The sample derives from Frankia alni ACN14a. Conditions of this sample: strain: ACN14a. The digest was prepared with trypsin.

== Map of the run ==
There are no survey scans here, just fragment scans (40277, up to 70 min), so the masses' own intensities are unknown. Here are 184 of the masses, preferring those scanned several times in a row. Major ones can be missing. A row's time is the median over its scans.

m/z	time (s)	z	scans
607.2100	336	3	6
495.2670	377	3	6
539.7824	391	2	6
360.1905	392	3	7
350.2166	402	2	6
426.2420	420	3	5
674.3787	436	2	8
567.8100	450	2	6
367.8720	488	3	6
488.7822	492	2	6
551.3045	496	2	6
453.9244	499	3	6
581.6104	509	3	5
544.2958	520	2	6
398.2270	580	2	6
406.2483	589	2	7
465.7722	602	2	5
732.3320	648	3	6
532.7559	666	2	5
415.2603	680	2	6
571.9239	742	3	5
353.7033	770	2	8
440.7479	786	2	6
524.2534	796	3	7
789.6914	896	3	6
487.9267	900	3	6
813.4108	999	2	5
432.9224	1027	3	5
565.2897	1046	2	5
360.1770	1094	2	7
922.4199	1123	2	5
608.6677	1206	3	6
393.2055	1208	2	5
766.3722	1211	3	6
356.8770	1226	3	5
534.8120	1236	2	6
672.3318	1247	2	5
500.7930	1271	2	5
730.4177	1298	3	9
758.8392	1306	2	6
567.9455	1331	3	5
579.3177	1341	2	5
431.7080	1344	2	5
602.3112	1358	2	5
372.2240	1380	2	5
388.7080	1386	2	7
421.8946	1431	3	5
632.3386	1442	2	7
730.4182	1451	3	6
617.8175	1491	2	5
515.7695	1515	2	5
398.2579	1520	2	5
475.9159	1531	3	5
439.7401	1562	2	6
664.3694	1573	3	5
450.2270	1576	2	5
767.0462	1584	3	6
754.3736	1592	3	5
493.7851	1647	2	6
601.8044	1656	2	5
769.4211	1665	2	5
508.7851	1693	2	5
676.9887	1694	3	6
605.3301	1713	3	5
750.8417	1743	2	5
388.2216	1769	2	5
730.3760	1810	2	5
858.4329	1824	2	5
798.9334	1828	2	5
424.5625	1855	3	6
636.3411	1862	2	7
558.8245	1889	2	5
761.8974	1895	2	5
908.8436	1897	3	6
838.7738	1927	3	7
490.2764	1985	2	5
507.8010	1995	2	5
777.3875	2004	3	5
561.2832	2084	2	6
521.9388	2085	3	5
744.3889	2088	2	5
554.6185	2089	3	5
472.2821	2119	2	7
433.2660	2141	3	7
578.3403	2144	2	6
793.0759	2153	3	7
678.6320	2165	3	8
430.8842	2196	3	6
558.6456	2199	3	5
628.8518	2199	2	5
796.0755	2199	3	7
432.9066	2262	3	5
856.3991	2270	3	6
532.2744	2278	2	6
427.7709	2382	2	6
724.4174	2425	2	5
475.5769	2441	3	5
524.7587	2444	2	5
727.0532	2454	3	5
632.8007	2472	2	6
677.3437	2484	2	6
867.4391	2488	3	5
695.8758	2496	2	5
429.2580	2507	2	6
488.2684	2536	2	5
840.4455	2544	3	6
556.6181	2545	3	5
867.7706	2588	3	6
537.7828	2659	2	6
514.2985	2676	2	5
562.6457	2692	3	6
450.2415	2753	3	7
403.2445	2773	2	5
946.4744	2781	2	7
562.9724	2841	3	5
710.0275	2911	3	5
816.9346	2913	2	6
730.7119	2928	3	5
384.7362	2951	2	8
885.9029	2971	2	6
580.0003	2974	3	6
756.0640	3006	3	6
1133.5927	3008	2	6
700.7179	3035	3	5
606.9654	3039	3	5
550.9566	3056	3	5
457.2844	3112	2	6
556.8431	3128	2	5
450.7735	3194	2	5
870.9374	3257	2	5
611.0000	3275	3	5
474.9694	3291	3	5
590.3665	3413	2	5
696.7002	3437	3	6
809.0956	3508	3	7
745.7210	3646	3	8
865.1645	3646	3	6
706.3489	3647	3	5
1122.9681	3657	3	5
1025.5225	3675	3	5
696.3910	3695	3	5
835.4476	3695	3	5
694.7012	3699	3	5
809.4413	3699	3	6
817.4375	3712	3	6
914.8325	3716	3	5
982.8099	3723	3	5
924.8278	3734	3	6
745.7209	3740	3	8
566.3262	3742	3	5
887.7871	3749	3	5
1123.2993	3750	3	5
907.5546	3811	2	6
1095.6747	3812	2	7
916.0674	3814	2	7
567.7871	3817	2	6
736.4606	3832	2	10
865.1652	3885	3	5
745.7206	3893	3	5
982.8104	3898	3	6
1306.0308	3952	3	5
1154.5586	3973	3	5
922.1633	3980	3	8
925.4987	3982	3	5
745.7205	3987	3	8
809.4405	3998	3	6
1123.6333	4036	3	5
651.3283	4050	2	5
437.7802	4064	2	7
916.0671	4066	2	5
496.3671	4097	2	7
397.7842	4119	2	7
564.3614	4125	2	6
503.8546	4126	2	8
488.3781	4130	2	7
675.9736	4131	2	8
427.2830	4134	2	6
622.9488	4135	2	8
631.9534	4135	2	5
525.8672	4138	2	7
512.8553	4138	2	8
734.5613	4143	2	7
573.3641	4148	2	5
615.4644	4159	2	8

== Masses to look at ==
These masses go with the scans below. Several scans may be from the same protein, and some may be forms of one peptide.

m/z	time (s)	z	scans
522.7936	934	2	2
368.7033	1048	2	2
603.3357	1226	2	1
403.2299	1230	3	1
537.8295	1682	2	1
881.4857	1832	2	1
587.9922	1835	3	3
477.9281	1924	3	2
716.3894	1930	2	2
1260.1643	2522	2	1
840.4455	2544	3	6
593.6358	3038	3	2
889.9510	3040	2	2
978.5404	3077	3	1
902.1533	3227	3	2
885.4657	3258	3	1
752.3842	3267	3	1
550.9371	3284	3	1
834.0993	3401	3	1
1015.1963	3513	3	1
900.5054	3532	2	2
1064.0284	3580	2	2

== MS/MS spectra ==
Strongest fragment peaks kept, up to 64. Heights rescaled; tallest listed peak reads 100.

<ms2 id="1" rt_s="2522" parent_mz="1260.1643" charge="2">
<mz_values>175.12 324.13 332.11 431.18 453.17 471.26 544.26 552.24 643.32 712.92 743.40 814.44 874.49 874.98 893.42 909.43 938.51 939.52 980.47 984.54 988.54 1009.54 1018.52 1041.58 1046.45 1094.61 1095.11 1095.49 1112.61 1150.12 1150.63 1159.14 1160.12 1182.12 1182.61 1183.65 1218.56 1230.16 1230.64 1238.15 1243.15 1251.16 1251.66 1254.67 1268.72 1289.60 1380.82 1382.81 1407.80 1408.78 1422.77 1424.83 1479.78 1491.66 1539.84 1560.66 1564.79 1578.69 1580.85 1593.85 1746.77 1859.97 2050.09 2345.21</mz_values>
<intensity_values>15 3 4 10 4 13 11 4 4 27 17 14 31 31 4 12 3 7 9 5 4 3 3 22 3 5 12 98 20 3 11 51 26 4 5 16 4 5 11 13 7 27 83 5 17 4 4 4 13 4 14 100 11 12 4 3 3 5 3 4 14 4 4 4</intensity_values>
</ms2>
First choice: SDEVLVEHADGVTVITINRPQAR
Probability correct: 99%
Competing matches: nothing close
What each peak is: 175.12 y1 | 324.13 int HAD | 332.11 b3 | 431.18 b4 | 453.17 int EHAD | 471.26 y4 | 544.26 b5 | 643.32 b6 | 712.92 y13++ | 874.49 y16++ | 909.43 b8 | 938.51 y8-NH3 | 980.47 b9 | 988.54 y18++ | 1094.61 y20++ | 1095.11 y20++ iso1 | 1095.49 b10 | 1150.12 y21-H2O++ | 1150.63 y21-NH3++ | 1159.14 y21++ | 1251.16 p-H2O++ | 1251.66 p-NH3++ | 1268.72 y11 | 1407.80 y13-NH3 | 1424.83 y13 | 1539.84 y14 | 1564.79 b15 | 1593.85 y15-NH3 | 1859.97 y17-NH3 | 2345.21 b22

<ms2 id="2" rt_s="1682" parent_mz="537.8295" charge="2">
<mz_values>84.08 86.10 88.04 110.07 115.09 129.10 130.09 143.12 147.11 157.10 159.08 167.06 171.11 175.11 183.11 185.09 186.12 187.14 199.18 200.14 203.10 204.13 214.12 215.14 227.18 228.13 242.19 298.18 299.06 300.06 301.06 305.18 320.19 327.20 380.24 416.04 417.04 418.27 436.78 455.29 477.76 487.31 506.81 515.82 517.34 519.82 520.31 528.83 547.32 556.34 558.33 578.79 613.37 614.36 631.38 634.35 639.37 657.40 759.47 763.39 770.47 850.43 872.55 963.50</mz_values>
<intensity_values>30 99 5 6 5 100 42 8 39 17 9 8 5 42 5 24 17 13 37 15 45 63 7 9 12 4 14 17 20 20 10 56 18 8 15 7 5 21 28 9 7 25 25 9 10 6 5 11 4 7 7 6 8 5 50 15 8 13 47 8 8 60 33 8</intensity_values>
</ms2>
First choice: TTLKNVLTGK
Probability correct: 99%
Competing matches: nothing close
What each peak is: 84.08 Imm-K-NH3 | 86.10 Imm-L/I | 129.10 y1-H2O | 130.09 y1-NH3 | 147.11 y1 | 159.08 int TG | 175.11 a2 | 185.09 b2-H2O | 186.12 y2-H2O | 187.14 int TL-CO | 203.10 b2 | 204.13 y2 | 214.12 int NV | 215.14 int TL | 242.19 int LK | 298.18 b3-H2O | 305.18 y3 | 327.20 int NVL | 380.24 y7++ | 418.27 y4 | 436.78 y8++ | 455.29 int LKNV | 487.31 y9++ | 517.34 y5 | 528.83 p-H2O++ | 558.33 b5 | 613.37 y6-H2O | 631.38 y6 | 657.40 b6 | 759.47 y7 | 770.47 b7 | 872.55 y8
Looks chimeric with: ILSESGTTLR/2 at m/z 538.80, with 227.18 b2 | 547.32 y5 | 634.35 y6 | 763.39 y7 | 850.43 y8

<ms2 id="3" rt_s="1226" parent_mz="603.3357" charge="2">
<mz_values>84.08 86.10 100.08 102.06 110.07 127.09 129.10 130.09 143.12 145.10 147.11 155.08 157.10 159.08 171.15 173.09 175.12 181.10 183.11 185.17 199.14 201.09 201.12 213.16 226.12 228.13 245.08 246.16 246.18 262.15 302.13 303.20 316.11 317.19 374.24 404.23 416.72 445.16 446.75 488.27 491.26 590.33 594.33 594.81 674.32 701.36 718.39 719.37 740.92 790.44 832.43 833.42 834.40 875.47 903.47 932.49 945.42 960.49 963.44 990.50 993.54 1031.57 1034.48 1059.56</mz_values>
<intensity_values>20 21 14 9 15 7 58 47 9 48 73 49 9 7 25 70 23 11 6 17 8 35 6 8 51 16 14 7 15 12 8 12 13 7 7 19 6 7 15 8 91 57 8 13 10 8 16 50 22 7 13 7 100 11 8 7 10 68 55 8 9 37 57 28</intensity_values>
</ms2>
First choice: VVDRTFNAGVK
Probability correct: 99%
Competing matches: nothing close
What each peak is: 84.08 Imm-K-NH3 | 129.10 y1-H2O | 130.09 y1-NH3 | 147.11 y1 | 171.15 a2 | 199.14 b2 | 228.13 int AGV | 246.18 y2 | 303.20 y3 | 374.24 y4 | 416.72 b7++ | 446.75 y8++ | 594.33 p-H2O++ | 701.36 b6-NH3 | 718.39 b6 | 719.37 y7-NH3 | 832.43 b7 | 875.47 y8-NH3 | 903.47 b8 | 932.49 a9 | 960.49 b9 | 990.50 y9-NH3 | 1031.57 a10 | 1059.56 b10
Looks chimeric with: ATAEDEVSSAAR/2 at m/z 603.78, with 173.09 b2 | 175.12 y1 | 246.16 y2 | 317.19 y3 | 404.23 y4 | 491.26 y5 | 590.33 y6 | 834.40 y8 | 963.44 y9 | 1034.48 y10

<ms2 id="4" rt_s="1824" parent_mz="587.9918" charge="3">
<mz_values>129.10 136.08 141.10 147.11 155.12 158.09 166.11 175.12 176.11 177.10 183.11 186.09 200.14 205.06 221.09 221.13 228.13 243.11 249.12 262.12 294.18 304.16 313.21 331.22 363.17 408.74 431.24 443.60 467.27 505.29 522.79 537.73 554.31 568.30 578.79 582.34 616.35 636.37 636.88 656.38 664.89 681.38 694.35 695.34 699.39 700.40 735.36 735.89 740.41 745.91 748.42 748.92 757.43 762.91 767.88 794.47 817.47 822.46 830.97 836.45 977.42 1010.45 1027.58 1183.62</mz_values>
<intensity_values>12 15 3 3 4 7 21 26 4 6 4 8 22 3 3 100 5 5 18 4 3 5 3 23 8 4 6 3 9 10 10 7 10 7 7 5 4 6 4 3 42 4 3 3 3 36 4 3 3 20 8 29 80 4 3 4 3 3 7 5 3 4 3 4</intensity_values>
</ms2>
First choice: TFNAGVKVEVATVDRR
Probability correct: 99%
Competing matches: nothing close
What each peak is: 158.09 y1-NH3 | 166.11 y2++ | 175.12 y1 | 186.09 int NA | 221.13 a2 | 228.13 int AGV | 243.11 int NAG | 249.12 b2 | 262.12 int FN | 313.21 y2-H2O | 331.22 y2 | 363.17 b3 | 408.74 y7++ | 467.27 y13+++ | 505.29 y14+++ | 522.79 y9++ | 554.31 y15+++ | 636.37 y11++ | 656.38 y12-NH3++ | 664.89 y12++ | 699.39 y6-H2O | 700.40 y13++ | 748.42 y14-H2O++ | 748.92 y14-NH3++ | 757.43 y14++ | 830.97 y15++

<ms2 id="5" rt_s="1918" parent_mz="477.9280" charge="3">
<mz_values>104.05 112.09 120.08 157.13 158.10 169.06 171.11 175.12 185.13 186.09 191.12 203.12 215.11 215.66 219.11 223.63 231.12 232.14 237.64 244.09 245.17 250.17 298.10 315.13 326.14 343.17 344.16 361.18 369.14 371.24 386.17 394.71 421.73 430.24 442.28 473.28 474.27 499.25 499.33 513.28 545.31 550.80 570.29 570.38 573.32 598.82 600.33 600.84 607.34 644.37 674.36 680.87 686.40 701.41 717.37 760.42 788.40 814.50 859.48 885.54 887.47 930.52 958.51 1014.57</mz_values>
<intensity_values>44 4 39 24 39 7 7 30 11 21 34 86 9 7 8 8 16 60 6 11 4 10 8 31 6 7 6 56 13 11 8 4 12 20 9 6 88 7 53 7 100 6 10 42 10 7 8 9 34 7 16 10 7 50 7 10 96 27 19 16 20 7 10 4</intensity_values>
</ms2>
First choice: AFLRGENVAIEGR
Probability correct: 99%
Competing matches: nothing close
What each peak is: 112.09 Imm-R-NH3 | 120.08 Imm-F | 157.13 int AI-CO | 171.11 int VA | 175.12 y1 | 185.13 int AI | 191.12 a2 | 215.11 y2-NH3 | 219.11 b2 | 232.14 y2 | 237.64 y4++ | 244.09 int EN | 343.17 y3-H2O | 344.16 y3-NH3 | 361.18 y3 | 474.27 y4 | 545.31 y5 | 550.80 y10++ | 598.82 y11-NH3++ | 607.34 y11++ | 644.37 y6 | 674.36 b6 | 680.87 y12++ | 760.42 a7 | 788.40 b7 | 859.48 a8 | 887.47 b8 | 930.52 a9 | 958.51 b9

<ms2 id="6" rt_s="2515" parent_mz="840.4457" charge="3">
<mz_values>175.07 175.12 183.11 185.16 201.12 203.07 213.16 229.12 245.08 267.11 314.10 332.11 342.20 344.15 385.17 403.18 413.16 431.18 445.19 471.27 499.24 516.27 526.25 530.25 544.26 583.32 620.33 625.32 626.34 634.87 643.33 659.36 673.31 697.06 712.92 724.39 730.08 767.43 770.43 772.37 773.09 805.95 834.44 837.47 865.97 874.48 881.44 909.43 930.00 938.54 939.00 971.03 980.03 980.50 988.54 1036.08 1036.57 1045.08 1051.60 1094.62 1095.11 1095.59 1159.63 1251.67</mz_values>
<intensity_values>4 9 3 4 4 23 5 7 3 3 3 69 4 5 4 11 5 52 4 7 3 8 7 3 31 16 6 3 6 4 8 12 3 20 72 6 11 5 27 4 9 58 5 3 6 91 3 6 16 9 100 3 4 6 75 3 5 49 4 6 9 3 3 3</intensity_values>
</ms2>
Same neutral mass as scan 1, in a different charge state and at about the same time. Shared peaks include that scan's b6, b8, y1, y4, y13++, y16++, y18++ and y20++.
First choice: SDEVLVEHADGVTVITINRPQAR
Probability correct: 99%
Competing matches: nothing close
What each peak is: 175.07 a2 | 175.12 y1 | 183.11 int VT-H2O | 185.16 int VL-CO | 201.12 int VT | 203.07 b2 | 213.16 int VL | 229.12 int EV | 245.08 int DE | 267.11 int EH | 314.10 b3-H2O | 332.11 b3 | 342.20 int EVL | 344.15 int DEV | 403.18 a4 | 413.16 b4-H2O | 431.18 b4 | 471.27 y4 | 516.27 a5 | 526.25 b5-H2O | 544.26 b5 | 625.32 b6-H2O | 634.87 y11++ | 643.33 b6 | 712.92 y13++ | 724.39 y6-NH3 | 730.08 y20+++ | 770.43 y14++ | 772.37 b7 | 773.09 y21+++ | 805.95 y15++ | 834.44 p-H2O+++ | 837.47 y7-NH3 | 865.97 y16-NH3++ | 874.48 y16++ | 881.44 a8 | 909.43 b8 | 930.00 y17-H2O++ | 939.00 y17++ | 980.03 y18-NH3++ | 988.54 y18++ | 1036.08 y19-H2O++ | 1036.57 y19-NH3++ | 1045.08 y19++ | 1051.60 y9-NH3 | 1094.62 y20++ | 1095.11 y20++ iso1

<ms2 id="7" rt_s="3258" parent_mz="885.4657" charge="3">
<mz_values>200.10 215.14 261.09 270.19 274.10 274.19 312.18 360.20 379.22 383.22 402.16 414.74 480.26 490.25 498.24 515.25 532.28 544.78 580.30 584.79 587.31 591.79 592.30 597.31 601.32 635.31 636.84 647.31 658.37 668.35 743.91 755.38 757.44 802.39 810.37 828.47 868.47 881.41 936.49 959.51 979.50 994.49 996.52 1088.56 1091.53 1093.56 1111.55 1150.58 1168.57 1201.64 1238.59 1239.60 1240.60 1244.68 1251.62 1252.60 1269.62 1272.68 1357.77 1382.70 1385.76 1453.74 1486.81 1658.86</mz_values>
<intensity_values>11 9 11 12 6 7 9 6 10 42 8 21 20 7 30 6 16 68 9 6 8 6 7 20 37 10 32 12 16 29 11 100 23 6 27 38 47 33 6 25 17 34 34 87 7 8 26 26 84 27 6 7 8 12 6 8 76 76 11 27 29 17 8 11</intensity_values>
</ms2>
First choice: RIPYQVAMELALTGDQLSAVDAHR
Probability correct: 99%
Competing matches: nothing close
What each peak is: 215.14 int LT | 261.09 int ME | 270.19 b2 | 274.10 int TGD | 312.18 y2 | 379.22 b6++ | 383.22 y3 | 402.16 int TGDQ | 414.74 b7++ | 480.26 b8++ | 490.25 y9-NH3++ | 498.24 y4 | 544.78 b9++ | 584.79 y11++ | 597.31 y5 | 601.32 b10++ | 635.31 y12++ | 636.84 b11++ | 658.37 b5 | 668.35 y6 | 743.91 b13++ | 755.38 y7 | 757.44 b6 | 828.47 b7 | 868.47 y8 | 959.51 b8 | 979.50 y9-NH3 | 996.52 y9 | 1088.56 b9 | 1111.55 y10 | 1168.57 y11 | 1201.64 b10 | 1244.68 a11 | 1251.62 y12-H2O | 1269.62 y12 | 1272.68 b11 | 1357.77 a12 | 1382.70 y13 | 1385.76 b12 | 1453.74 y14 | 1486.81 b13 | 1658.86 b15

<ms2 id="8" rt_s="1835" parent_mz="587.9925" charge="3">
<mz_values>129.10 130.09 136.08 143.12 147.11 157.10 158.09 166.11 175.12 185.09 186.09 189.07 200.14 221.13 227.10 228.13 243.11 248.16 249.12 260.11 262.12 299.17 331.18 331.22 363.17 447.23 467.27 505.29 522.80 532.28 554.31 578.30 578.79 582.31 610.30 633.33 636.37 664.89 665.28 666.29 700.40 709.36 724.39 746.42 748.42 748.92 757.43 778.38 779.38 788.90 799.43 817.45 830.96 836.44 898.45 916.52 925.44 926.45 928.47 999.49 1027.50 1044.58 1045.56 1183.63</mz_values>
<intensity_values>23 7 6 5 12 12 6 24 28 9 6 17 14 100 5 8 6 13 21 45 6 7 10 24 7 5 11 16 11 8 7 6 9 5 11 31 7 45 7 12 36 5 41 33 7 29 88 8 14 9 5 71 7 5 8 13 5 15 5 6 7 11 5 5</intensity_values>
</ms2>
Same precursor as scan 4 and at about the same time. Shared peaks include scan 4's y11++, y12++, y13++, y13+++, y14++, y14+++, y15++ and y15+++.
First choice: TFNAGVKVEVATVDRR
Probability correct: 99%
Competing matches: nothing close
What each peak is: 129.10 int GV-CO | 157.10 int GV | 158.09 y1-NH3 | 166.11 y2++ | 175.12 y1 | 186.09 int NA | 221.13 a2 | 228.13 int AGV | 243.11 int NAG | 249.12 b2 | 262.12 int FN | 331.22 y2 | 363.17 b3 | 467.27 y13+++ | 505.29 y14+++ | 522.80 y9++ | 554.31 y15+++ | 582.31 p-NH3+++ | 636.37 y11++ | 664.89 y12++ | 700.40 y13++ | 748.42 y14-H2O++ | 748.92 y14-NH3++ | 757.43 y14++ | 817.45 b8 | 830.96 y15++ | 1044.58 y9 | 1045.56 b10

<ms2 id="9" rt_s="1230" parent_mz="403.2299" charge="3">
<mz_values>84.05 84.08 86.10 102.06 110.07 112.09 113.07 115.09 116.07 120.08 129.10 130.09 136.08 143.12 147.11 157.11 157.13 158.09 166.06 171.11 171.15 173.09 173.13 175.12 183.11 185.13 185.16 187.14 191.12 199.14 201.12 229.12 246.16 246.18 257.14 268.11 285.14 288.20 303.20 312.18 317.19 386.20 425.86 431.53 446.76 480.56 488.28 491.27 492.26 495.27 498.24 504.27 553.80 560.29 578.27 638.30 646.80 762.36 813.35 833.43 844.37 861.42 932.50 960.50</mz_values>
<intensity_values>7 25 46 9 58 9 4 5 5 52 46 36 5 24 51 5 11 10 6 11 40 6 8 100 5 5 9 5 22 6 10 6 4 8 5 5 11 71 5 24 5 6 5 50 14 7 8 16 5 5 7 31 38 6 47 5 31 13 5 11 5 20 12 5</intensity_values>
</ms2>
First choice: VVDRTFNAGVK with an M+2 precursor
Probability correct: 99%
Competing matches: nothing close
What each peak is: 84.08 Imm-K-NH3 | 112.09 Imm-R-NH3 | 120.08 Imm-F | 129.10 y1-H2O | 130.09 y1-NH3 | 147.11 y1 | 171.15 a2 | 199.14 b2 | 246.18 y2 | 303.20 y3 | 446.76 y8++ | 488.28 y5 | 495.27 y9-H2O++ | 504.27 y9++ | 553.80 y10++ | 932.50 a9 | 960.50 b9

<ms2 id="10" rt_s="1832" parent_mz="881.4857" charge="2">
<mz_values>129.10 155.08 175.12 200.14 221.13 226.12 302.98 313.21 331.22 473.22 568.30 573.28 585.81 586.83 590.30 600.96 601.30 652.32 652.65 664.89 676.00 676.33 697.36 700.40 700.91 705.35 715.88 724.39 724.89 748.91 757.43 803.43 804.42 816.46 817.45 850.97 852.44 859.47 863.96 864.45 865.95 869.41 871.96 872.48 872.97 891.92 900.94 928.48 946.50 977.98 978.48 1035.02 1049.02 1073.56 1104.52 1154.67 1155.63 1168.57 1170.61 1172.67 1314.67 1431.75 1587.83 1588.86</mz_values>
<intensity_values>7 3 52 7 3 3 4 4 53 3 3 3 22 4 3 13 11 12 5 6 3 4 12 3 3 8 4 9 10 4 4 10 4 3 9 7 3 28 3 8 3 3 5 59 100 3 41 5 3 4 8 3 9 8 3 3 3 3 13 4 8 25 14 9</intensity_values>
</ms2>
The same neutral mass as scan 8, at another charge and at about the same time. The peaks in common include scan 8's b8, y1, y2, y12++, y13++ and y14++.
First choice: TFNAGVKVEVATVDRR
Probability correct: 99%
Competing matches: nothing close
What each peak is: 175.12 y1 | 221.13 a2 | 313.21 y2-H2O | 331.22 y2 | 473.22 b5-H2O | 573.28 b6-NH3 | 590.30 b6 | 664.89 y12++ | 700.40 y13++ | 748.91 y14-NH3++ | 757.43 y14++ | 816.46 y7 | 817.45 b8 | 872.48 p-H2O++ | 872.97 p-NH3++ | 928.48 b9-H2O | 946.50 b9 | 1154.67 y10-H2O | 1155.63 y10-NH3 | 1172.67 y10 | 1431.75 b14 | 1587.83 b15

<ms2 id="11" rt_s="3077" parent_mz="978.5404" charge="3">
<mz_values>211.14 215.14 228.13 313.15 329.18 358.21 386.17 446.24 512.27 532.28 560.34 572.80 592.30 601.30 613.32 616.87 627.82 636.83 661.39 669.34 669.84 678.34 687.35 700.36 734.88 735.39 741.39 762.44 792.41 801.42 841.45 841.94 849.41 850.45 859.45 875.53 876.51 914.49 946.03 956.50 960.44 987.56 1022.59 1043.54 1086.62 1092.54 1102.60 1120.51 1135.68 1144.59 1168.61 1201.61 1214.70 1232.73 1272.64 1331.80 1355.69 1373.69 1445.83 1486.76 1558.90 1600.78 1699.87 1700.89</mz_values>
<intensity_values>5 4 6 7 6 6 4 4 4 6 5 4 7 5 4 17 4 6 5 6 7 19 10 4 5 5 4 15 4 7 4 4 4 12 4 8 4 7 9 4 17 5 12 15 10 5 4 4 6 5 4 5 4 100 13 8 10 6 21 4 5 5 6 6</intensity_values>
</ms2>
First choice: STGGTKPATLETGATINVPLFITTGEKVK with an M+2 precursor
Probability correct: 99%
Competing matches: nothing close
What each peak is: 211.14 int PL | 215.14 int TL | 228.13 int IN | 329.18 int TIN | 358.21 int PLF | 386.17 b5-H2O | 512.27 int PATLE | 532.28 b6 | 560.34 y5 | 572.80 b12++ | 592.30 b13-H2O++ | 601.30 b13++ | 613.32 int PATLET | 616.87 y11++ | 627.82 b14-H2O++ | 636.83 b14++ | 661.39 y6 | 678.34 b15-H2O++ | 687.35 b15++ | 700.36 b8 | 734.88 b16-H2O++ | 735.39 b16-NH3++ | 762.44 y7 | 792.41 b17-NH3++ | 801.42 b9 | 841.45 b18-H2O++ | 841.94 b18-NH3++ | 850.45 b18++ | 875.53 y8 | 914.49 b10 | 1022.59 y9 | 1043.54 b11 | 1135.68 y10 | 1144.59 b12 | 1201.61 b13 | 1214.70 y11-H2O | 1232.73 y11 | 1272.64 b14 | 1331.80 y12 | 1355.69 b15-H2O | 1373.69 b15 | 1445.83 y13 | 1486.76 b16 | 1558.90 y14 | 1699.87 b18

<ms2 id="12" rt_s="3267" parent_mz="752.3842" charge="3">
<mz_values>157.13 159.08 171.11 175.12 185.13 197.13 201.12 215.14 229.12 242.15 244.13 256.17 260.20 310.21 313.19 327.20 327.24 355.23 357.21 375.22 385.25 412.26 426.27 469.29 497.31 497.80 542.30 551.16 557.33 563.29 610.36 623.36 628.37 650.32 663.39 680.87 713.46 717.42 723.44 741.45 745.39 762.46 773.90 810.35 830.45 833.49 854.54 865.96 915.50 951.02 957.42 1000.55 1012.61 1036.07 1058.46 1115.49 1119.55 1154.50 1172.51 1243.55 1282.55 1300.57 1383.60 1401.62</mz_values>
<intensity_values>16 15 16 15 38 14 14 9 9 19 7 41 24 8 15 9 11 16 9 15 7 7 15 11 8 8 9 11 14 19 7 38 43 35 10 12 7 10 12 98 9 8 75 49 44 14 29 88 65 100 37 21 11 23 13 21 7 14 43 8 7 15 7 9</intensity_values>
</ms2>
First choice: KDLTVAIITGAGGTFC[Carbamidomethyl]SGMDLK
Probability correct: 99%
Competing matches: nothing close
What each peak is: 244.13 b2 | 260.20 y2 | 357.21 b3 | 375.22 y3 | 385.25 int LTVA | 469.29 b9-H2O++ | 497.80 b10-H2O++ | 557.33 b5 | 563.29 y5 | 610.36 b6-H2O | 628.37 b6 | 650.32 y6 | 723.44 b7-H2O | 741.45 b7 | 810.35 y7 | 854.54 b8 | 957.42 y8 | 1012.61 b10 | 1058.46 y9 | 1115.49 y10 | 1154.50 y11-H2O | 1172.51 y11 | 1243.55 y12 | 1282.55 y13-H2O | 1300.57 y13 | 1383.60 y14-H2O | 1401.62 y14

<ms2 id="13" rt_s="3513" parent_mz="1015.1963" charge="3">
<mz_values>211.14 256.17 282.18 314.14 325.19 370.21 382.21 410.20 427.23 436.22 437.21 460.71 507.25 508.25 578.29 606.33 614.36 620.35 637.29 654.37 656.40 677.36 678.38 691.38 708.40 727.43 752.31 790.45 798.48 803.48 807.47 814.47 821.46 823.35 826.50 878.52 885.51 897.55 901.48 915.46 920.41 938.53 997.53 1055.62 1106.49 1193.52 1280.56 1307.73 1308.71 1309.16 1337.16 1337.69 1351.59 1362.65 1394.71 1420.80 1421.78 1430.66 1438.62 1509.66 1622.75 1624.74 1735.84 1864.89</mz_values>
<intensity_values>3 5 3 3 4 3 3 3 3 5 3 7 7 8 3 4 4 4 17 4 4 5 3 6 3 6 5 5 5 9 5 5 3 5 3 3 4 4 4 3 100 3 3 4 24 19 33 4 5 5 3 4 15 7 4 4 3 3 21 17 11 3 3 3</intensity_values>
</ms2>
First choice: IAANGPLAVAATKEILASASSWPADEAFDR with an M+1 precursor
Probability correct: 99%
Competing matches: nothing close
What each peak is: 211.14 int PL | 256.17 b3 | 282.18 int PLA | 370.21 b4 | 382.21 int NGPL | 410.20 b5-NH3 | 427.23 b5 | 437.21 y3 | 460.71 y8++ | 507.25 b6-NH3 | 508.25 y4 | 620.35 b7-NH3 | 637.29 y5 | 654.37 b14++ | 691.38 b8-NH3 | 708.40 b8 | 752.31 y6 | 790.45 b9-NH3 | 807.47 b9 | 823.35 y7 | 920.41 y8 | 1106.49 y9 | 1193.52 y10 | 1280.56 y11 | 1307.73 b14 | 1351.59 y12 | 1420.80 b15 | 1438.62 y13 | 1509.66 y14 | 1622.75 y15 | 1735.84 y16 | 1864.89 y17

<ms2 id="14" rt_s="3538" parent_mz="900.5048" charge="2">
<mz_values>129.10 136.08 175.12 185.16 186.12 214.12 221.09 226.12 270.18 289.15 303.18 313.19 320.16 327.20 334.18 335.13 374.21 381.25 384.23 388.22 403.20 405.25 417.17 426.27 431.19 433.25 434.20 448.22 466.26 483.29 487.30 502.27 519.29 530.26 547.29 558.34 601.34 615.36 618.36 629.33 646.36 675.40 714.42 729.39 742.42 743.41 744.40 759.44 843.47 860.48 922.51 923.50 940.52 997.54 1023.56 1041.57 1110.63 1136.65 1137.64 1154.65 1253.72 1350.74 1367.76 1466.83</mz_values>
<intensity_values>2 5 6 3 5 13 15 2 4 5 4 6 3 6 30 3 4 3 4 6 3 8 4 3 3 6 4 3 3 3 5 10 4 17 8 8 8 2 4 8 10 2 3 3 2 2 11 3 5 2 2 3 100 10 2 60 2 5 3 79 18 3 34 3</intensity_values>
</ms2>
First choice: YGLVNVLTPVGEALAGAR
Probability correct: 99%
Competing matches: nothing close
What each peak is: 136.08 Imm-Y | 175.12 y1 | 186.12 int VN-CO | 214.12 int VN | 221.09 b2 | 270.18 int GLV | 303.18 y3 | 313.19 int VNV | 327.20 int LVN | 334.18 b3 | 374.21 y4 | 384.23 int GLVN | 405.25 a4 | 426.27 int LVNV | 433.25 b4 | 487.30 y5 | 530.26 b5-NH3 | 547.29 b5 | 558.34 y6 | 618.36 y13-H2O++ | 629.33 b6-NH3 | 646.36 b6 | 744.40 y8 | 759.44 b7 | 843.47 y9 | 922.51 y10-H2O | 923.50 y10-NH3 | 940.52 y10 | 1023.56 y11-H2O | 1041.57 y11 | 1136.65 y12-H2O | 1154.65 y12 | 1253.72 y13 | 1350.74 y14-NH3 | 1367.76 y14 | 1466.83 y15

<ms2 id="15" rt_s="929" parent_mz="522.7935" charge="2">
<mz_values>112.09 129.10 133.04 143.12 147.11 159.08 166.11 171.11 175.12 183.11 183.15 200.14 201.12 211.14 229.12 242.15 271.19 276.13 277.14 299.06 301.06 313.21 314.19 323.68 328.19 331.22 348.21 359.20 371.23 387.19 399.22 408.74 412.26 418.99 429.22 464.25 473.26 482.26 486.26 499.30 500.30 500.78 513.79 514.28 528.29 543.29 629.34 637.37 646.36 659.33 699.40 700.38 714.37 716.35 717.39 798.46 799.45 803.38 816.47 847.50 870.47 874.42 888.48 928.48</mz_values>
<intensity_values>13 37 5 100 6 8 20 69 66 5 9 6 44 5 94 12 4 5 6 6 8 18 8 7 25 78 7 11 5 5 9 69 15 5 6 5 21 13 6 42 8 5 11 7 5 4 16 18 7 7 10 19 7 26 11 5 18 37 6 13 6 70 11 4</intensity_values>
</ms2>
Compared with scan 4, the neutral mass is about 717.38 Da lighter. Shared peaks include scan 4's y1, y2 and y7++.
First choice: VEVATVDRR
Probability correct: 99%
Competing matches: nothing close
What each peak is: 112.09 Imm-R-NH3 | 143.12 int VA-CO | 171.11 int VA | 175.12 y1 | 201.12 a2 | 229.12 b2 | 313.21 y2-H2O | 314.19 y2-NH3 | 323.68 y5++ | 328.19 b3 | 331.22 y2 | 359.20 y6++ | 371.23 a4 | 387.19 int ATVD | 399.22 b4 | 408.74 y7++ | 429.22 y3-NH3 | 464.25 y8-H2O++ | 473.26 y8++ | 482.26 b5-H2O | 513.79 p-H2O++ | 514.28 p-NH3++ | 528.29 y4-NH3 | 629.34 y5-NH3 | 646.36 y5 | 700.38 y6-NH3 | 714.37 b7 | 717.39 y6 | 798.46 y7-H2O | 799.45 y7-NH3 | 816.47 y7 | 870.47 b8 | 928.48 y8-NH3

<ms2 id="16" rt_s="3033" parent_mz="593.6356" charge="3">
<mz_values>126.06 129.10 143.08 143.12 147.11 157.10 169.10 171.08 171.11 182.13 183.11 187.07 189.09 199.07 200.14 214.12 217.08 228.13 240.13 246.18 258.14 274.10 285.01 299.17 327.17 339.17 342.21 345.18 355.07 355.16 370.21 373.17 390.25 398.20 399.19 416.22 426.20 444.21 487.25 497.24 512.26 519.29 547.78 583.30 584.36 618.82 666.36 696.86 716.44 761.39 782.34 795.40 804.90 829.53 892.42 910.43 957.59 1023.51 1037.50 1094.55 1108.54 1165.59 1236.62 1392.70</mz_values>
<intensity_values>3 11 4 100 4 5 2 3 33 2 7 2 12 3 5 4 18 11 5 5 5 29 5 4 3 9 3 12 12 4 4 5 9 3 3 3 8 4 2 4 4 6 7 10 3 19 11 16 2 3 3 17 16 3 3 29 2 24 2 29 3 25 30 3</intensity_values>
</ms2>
First choice: AVSEGVAAALDEFESRK
Probability correct: 99%
Competing matches: nothing close
What each peak is: 129.10 y1-H2O | 143.08 int AA | 143.12 a2 | 147.11 y1 | 157.10 int GV | 171.11 b2 | 187.07 int EG | 189.09 int SE-CO | 199.07 int SE-H2O | 214.12 int AAA | 217.08 int SE | 228.13 int GVA | 240.13 b3-H2O | 258.14 b3 | 274.10 int SEG | 299.17 int GVAA | 373.17 int VSEG | 390.25 y3 | 398.20 y6++ | 416.22 a5 | 426.20 b5-H2O | 444.21 b5 | 512.26 y8++ | 519.29 y4 | 547.78 y9++ | 583.30 y10++ | 618.82 y11++ | 666.36 y5 | 696.86 y13++ | 761.39 y14++ | 795.40 y6 | 804.90 y15++ | 892.42 y7-H2O | 910.43 y7 | 1023.51 y8 | 1094.55 y9 | 1165.59 y10 | 1236.62 y11 | 1392.70 y13

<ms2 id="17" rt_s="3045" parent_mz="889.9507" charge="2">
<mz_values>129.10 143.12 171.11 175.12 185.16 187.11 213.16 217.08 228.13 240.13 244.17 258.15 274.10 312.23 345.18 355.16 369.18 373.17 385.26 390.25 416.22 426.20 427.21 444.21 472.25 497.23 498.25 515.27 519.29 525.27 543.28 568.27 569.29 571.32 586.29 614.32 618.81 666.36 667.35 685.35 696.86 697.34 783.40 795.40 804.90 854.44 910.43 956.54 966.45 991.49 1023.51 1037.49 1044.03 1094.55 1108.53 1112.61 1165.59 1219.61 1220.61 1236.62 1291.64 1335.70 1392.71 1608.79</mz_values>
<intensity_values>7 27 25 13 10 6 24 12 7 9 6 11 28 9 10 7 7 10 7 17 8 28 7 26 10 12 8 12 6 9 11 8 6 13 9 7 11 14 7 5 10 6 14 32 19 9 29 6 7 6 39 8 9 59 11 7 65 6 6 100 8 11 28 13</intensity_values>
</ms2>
Same neutral mass as scan 16, at another charge and at about the same time. The peaks in common include that scan's y8, y9, y10, y11, y11++, y13, y13++ and y15++.
First choice: AVSEGVAAALDEFESRK
Probability correct: 99%
Competing matches: nothing close
What each peak is: 129.10 y1-H2O | 143.12 a2 | 171.11 b2 | 187.11 int VS | 217.08 int SE | 228.13 int GVA | 240.13 b3-H2O | 258.15 b3 | 274.10 int SEG | 369.18 b4-H2O | 373.17 int VSEG | 390.25 y3 | 426.20 b5-H2O | 444.21 b5 | 519.29 y4 | 525.27 b6-H2O | 543.28 b6 | 614.32 b7 | 618.81 y11++ | 666.36 y5 | 685.35 b8 | 696.86 y13++ | 795.40 y6 | 804.90 y15++ | 854.44 y16++ | 910.43 y7 | 1023.51 y8 | 1094.55 y9 | 1165.59 y10 | 1236.62 y11 | 1335.70 y12 | 1392.71 y13 | 1608.79 y15

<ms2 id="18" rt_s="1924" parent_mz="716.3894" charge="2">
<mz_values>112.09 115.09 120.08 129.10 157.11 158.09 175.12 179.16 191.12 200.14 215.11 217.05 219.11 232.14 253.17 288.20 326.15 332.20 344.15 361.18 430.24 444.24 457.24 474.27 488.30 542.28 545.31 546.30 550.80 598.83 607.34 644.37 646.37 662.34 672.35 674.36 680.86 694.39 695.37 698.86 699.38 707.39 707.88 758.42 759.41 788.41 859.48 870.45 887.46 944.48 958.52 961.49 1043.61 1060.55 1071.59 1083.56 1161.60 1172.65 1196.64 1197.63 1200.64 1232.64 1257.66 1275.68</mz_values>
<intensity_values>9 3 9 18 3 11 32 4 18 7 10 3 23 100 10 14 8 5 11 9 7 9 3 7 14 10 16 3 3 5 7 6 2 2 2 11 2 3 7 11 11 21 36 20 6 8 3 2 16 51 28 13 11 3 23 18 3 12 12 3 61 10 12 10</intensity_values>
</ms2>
The same neutral mass as scan 5, in a different charge state and at about the same time. The peaks in common include that scan's y1, y2, y3, y4, y6, y10++, y11++ and y12++.
First choice: AFLRGENVAIEGR
Probability correct: 99%
Competing matches: nothing close
What each peak is: 112.09 Imm-R-NH3 | 120.08 Imm-F | 157.11 y1-H2O | 158.09 y1-NH3 | 175.12 y1 | 191.12 a2 | 215.11 y2-NH3 | 219.11 b2 | 232.14 y2 | 332.20 b3 | 344.15 y3-NH3 | 361.18 y3 | 444.24 b8++ | 457.24 y4-NH3 | 474.27 y4 | 488.30 b4 | 542.28 y10-NH3++ | 550.80 y10++ | 598.83 y11-NH3++ | 607.34 y11++ | 644.37 y6 | 646.37 a6 | 672.35 y12-NH3++ | 674.36 b6 | 680.86 y12++ | 707.39 p-H2O++ | 707.88 p-NH3++ | 758.42 y7 | 788.41 b7 | 859.48 a8 | 870.45 b8-NH3 | 887.46 b8 | 944.48 y9 | 958.52 b9 | 1043.61 a10 | 1071.59 b10 | 1083.56 y10-NH3 | 1196.64 y11-NH3 | 1200.64 b11 | 1257.66 b12

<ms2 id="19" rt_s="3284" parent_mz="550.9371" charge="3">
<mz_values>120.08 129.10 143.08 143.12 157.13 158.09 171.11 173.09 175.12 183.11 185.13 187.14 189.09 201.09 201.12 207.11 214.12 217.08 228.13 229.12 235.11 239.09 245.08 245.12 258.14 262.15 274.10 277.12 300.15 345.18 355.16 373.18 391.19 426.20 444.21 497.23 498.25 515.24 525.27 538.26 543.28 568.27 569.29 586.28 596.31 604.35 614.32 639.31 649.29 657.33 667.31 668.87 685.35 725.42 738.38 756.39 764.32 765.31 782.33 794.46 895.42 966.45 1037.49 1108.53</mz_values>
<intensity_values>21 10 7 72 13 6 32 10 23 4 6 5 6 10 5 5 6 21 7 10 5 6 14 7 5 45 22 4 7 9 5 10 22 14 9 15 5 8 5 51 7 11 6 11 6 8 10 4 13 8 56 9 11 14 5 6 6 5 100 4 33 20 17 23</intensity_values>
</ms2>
Relative to scan 16, this peptide measures about 128.10 Da lighter. Shared peaks include that scan's b2, b3 and b5. Shifted by that mass: that scan's y3 to 262.15 (y2 here), y4 to 391.19 (y3 here), y5 to 538.26 (y4 here), y6 to 667.31 (y5 here), y7 to 782.33 (y6 here).
First choice: AVSEGVAAALDEFESR
Probability correct: 99%
Competing matches: nothing close
What each peak is: 120.08 Imm-F | 143.08 int AA | 143.12 a2 | 157.13 int AL-CO | 158.09 y1-NH3 | 171.11 b2 | 175.12 y1 | 185.13 int AL | 189.09 int SE-CO | 201.12 int LD-CO | 214.12 int AAA | 217.08 int SE | 228.13 int GVA | 229.12 int LD | 245.08 int DE | 245.12 y2-NH3 | 258.14 b3 | 262.15 y2 | 274.10 int SEG | 277.12 int EF | 300.15 int ALD | 391.19 y3 | 426.20 b5-H2O | 444.21 b5 | 525.27 b6-H2O | 538.26 y4 | 543.28 b6 | 596.31 b7-H2O | 614.32 b7 | 649.29 y5-H2O | 667.31 y5 | 685.35 b8 | 738.38 b9-H2O | 756.39 b9 | 764.32 y6-H2O | 765.31 y6-NH3 | 782.33 y6 | 895.42 y7 | 966.45 y8 | 1037.49 y9 | 1108.53 y10

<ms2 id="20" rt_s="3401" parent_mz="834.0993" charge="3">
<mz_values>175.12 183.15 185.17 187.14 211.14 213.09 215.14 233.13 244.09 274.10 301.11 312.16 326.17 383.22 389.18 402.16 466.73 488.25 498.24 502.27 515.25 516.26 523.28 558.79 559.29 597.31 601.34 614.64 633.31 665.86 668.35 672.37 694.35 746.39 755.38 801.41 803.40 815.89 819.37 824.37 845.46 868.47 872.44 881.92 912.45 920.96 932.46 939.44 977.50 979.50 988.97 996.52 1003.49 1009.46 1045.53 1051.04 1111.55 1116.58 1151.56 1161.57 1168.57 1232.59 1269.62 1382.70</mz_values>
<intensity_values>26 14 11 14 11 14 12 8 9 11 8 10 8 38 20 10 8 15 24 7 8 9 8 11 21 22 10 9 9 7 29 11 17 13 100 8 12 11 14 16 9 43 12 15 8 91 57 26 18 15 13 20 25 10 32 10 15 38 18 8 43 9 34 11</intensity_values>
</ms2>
First choice: IPYQVAMELALTGDQLSAVDAHR with an M+2 precursor
Probability correct: 98%
Competing matches: nothing close
What each peak is: 175.12 y1 | 183.15 a2 | 187.14 int LT-CO | 211.14 b2 | 215.14 int LT | 244.09 int DQ | 274.10 int TGD | 301.11 int GDQ | 383.22 y3 | 389.18 int PYQ | 402.16 int TGDQ | 488.25 int PYQV | 498.24 y4 | 502.27 b4 | 559.29 int PYQVA | 597.31 y5 | 601.34 b5 | 668.35 y6 | 672.37 b6 | 755.38 y7 | 868.47 y8 | 932.46 b8 | 979.50 y9-NH3 | 996.52 y9 | 1045.53 b9 | 1111.55 y10 | 1116.58 b10 | 1168.57 y11 | 1269.62 y12 | 1382.70 y13

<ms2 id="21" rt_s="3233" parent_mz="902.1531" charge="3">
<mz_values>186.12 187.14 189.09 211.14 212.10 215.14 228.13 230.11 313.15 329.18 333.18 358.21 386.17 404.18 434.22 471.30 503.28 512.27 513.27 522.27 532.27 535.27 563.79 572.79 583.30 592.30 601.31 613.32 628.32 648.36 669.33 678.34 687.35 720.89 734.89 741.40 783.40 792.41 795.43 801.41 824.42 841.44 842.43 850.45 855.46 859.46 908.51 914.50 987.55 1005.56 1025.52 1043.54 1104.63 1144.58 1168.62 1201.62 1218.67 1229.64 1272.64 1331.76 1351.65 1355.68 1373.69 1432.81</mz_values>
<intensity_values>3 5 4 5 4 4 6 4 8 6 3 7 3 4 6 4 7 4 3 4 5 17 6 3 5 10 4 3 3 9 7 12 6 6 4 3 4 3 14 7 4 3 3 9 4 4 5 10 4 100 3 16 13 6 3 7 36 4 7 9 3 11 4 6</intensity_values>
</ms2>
First choice: STGGTKPATLETGATINVPLFITTGEK
Probability correct: 99%
Competing matches: nothing close
What each peak is: 187.14 int TL-CO | 189.09 b2 | 211.14 int PL | 212.10 int TGA-H2O | 215.14 int TL | 228.13 int IN | 230.11 int TGA | 329.18 int TIN | 333.18 y3 | 358.21 int PLF | 386.17 b5-H2O | 404.18 b5 | 434.22 y4 | 471.30 int PLFI | 503.28 y9++ | 512.27 int PATLE | 513.27 b11-H2O++ | 522.27 b11++ | 532.27 b6 | 535.27 y5 | 563.79 b12-H2O++ | 572.79 b12++ | 592.30 b13-H2O++ | 601.31 b13++ | 648.36 y6 | 678.34 b15-H2O++ | 687.35 b15++ | 734.89 b16-H2O++ | 783.40 b9-H2O | 795.43 y7 | 801.41 b9 | 841.44 b18-H2O++ | 850.45 b18++ | 908.51 y8 | 914.50 b10 | 987.55 y9-H2O | 1005.56 y9 | 1025.52 b11-H2O | 1043.54 b11 | 1104.63 y10 | 1144.58 b12 | 1218.67 y11 | 1272.64 b14 | 1331.76 y12 | 1355.68 b15-H2O | 1373.69 b15 | 1432.81 y13

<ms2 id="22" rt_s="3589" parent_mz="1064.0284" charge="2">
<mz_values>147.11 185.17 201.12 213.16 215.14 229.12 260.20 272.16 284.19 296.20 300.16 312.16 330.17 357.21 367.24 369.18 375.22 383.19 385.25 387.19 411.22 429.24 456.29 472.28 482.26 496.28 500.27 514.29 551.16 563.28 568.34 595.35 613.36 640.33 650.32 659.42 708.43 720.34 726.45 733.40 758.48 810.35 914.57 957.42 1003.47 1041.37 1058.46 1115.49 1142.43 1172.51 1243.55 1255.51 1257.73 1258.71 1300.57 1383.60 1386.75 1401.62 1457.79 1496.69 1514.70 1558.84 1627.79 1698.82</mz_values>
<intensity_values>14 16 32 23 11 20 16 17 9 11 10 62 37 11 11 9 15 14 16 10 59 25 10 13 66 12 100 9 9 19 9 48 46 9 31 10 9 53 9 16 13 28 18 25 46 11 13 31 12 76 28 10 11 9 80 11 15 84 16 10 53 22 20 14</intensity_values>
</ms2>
Compared with scan 12, this peptide measures about 128.09 Da lighter. Recurring here: that scan's y7, y8, y9, y10, y11, y12, y13 and y14. Shifted by that mass: that scan's b3 to 229.12 (b2 here), b5 to 429.24 (b4 here), b6 to 500.27 (b5 here), b7 to 613.36 (b6 here), b8 to 726.45 (b7 here).
First choice: DLTVAIITGAGGTFC[Carbamidomethyl]SGMDLK
Probability correct: 99%
Competing matches: nothing close
What each peak is: 147.11 y1 | 201.12 a2 | 215.14 int LT | 229.12 b2 | 260.20 y2 | 272.16 int TVA | 312.16 b3-H2O | 330.17 b3 | 357.21 y3-H2O | 375.22 y3 | 385.25 int LTVA | 411.22 b4-H2O | 429.24 b4 | 472.28 a5 | 482.26 b5-H2O | 500.27 b5 | 563.28 y5 | 595.35 b6-H2O | 613.36 b6 | 650.32 y6 | 708.43 b7-H2O | 726.45 b7 | 810.35 y7 | 957.42 y8 | 1058.46 y9 | 1115.49 y10 | 1172.51 y11 | 1243.55 y12 | 1300.57 y13 | 1383.60 y14-H2O | 1401.62 y14 | 1496.69 y15-H2O | 1514.70 y15 | 1627.79 y16 | 1698.82 y17
Looks chimeric with: LVLSGVTAEDDIGVVQSLLAK/2 at m/z 1064.10, with 213.16 b2 | 758.48 y7 | 914.57 y9 | 1386.75 y13 | 1457.79 y14 | 1558.84 y15

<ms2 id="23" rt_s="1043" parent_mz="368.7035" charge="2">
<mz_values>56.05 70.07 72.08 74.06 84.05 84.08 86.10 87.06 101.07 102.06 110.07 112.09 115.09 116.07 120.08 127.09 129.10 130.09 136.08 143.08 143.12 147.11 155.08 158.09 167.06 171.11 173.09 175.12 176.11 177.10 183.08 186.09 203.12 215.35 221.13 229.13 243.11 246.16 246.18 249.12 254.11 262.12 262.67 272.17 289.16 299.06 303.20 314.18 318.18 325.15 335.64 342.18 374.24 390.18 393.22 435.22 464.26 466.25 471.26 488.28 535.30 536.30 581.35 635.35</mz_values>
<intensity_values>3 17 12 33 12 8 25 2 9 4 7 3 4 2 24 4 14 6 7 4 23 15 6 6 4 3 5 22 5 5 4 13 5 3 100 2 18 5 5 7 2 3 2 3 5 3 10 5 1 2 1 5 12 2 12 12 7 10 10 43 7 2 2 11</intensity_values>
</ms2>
Against scan 3, the neutral mass is about 469.26 Da lighter. Shared peaks include that scan's y1, y2, y3 and y4. Shifted by that mass: that scan's b6 to 249.12 (b2 here).
First choice: TFNAGVK
Probability correct: 99%
Competing matches: nothing close
What each peak is: 72.08 Imm-V | 74.06 a1 | 84.08 Imm-K-NH3 | 87.06 Imm-N | 120.08 Imm-F | 129.10 y1-H2O | 130.09 y1-NH3 | 147.11 y1 | 158.09 int NA-CO | 186.09 int NA | 221.13 a2 | 243.11 int NAG | 246.18 y2 | 249.12 b2 | 262.12 int FN | 303.20 y3 | 318.18 y6++ | 342.18 int NAGV | 374.24 y4 | 390.18 int FNAG | 471.26 y5-NH3 | 488.28 y5 | 635.35 y6

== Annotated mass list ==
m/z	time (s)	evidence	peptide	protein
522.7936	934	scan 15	VEVATVDRR	efp
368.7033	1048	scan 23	TFNAGVK	efp
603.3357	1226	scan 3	VVDRTFNAGVK	efp
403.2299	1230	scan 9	VVDRTFNAGVK with an M+2 precursor	efp
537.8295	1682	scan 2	TTLKNVLTGK	efp
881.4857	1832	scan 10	TFNAGVKVEVATVDRR	efp
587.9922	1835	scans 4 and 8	TFNAGVKVEVATVDRR	efp
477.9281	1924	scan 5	AFLRGENVAIEGR	Enoyl-CoA hydratase (Q0RJ70)
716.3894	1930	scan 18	AFLRGENVAIEGR	Enoyl-CoA hydratase (Q0RJ70)
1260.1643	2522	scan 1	SDEVLVEHADGVTVITINRPQAR	Enoyl-CoA hydratase (Q0RJ70)
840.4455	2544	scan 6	SDEVLVEHADGVTVITINRPQAR	Enoyl-CoA hydratase (Q0RJ70)
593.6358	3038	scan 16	AVSEGVAAALDEFESRK	Enoyl-CoA hydratase (Q0RJ70)
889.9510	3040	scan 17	AVSEGVAAALDEFESRK	Enoyl-CoA hydratase (Q0RJ70)
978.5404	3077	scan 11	STGGTKPATLETGATINVPLFITTGEKVK with an M+2 precursor	efp
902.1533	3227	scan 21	STGGTKPATLETGATINVPLFITTGEK	efp
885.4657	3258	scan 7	RIPYQVAMELALTGDQLSAVDAHR	Enoyl-CoA hydratase (Q0RJ70)
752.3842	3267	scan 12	KDLTVAIITGAGGTFC[Carbamidomethyl]SGMDLK	Enoyl-CoA hydratase (Q0RJ70)
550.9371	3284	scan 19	AVSEGVAAALDEFESR	Enoyl-CoA hydratase (Q0RJ70)
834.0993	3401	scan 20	IPYQVAMELALTGDQLSAVDAHR with an M+2 precursor	Enoyl-CoA hydratase (Q0RJ70)
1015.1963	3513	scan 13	IAANGPLAVAATKEILASASSWPADEAFDR with an M+1 precursor	Enoyl-CoA hydratase (Q0RJ70)
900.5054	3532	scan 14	YGLVNVLTPVGEALAGAR	Enoyl-CoA hydratase (Q0RJ70)
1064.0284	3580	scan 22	DLTVAIITGAGGTFC[Carbamidomethyl]SGMDLK	Enoyl-CoA hydratase (Q0RJ70)

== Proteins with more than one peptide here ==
- Scans 1, 5, 6, 7, 12, 13, 14, 16, 17, 18, 19, 20 and 22: 10 peptides of Enoyl-CoA hydratase (FRAAL3799, Q0RJ70). These scans cover residues 2-24, 30-80, 146-187 and 193-222 of its 254 residues.
- Scans 2, 3, 4, 8, 9, 10, 11, 15, 21 and 23: 7 peptides of Elongation factor P (efp, Q0RF73). These scans cover residues 29-58 and 135-163 of its 177 residues.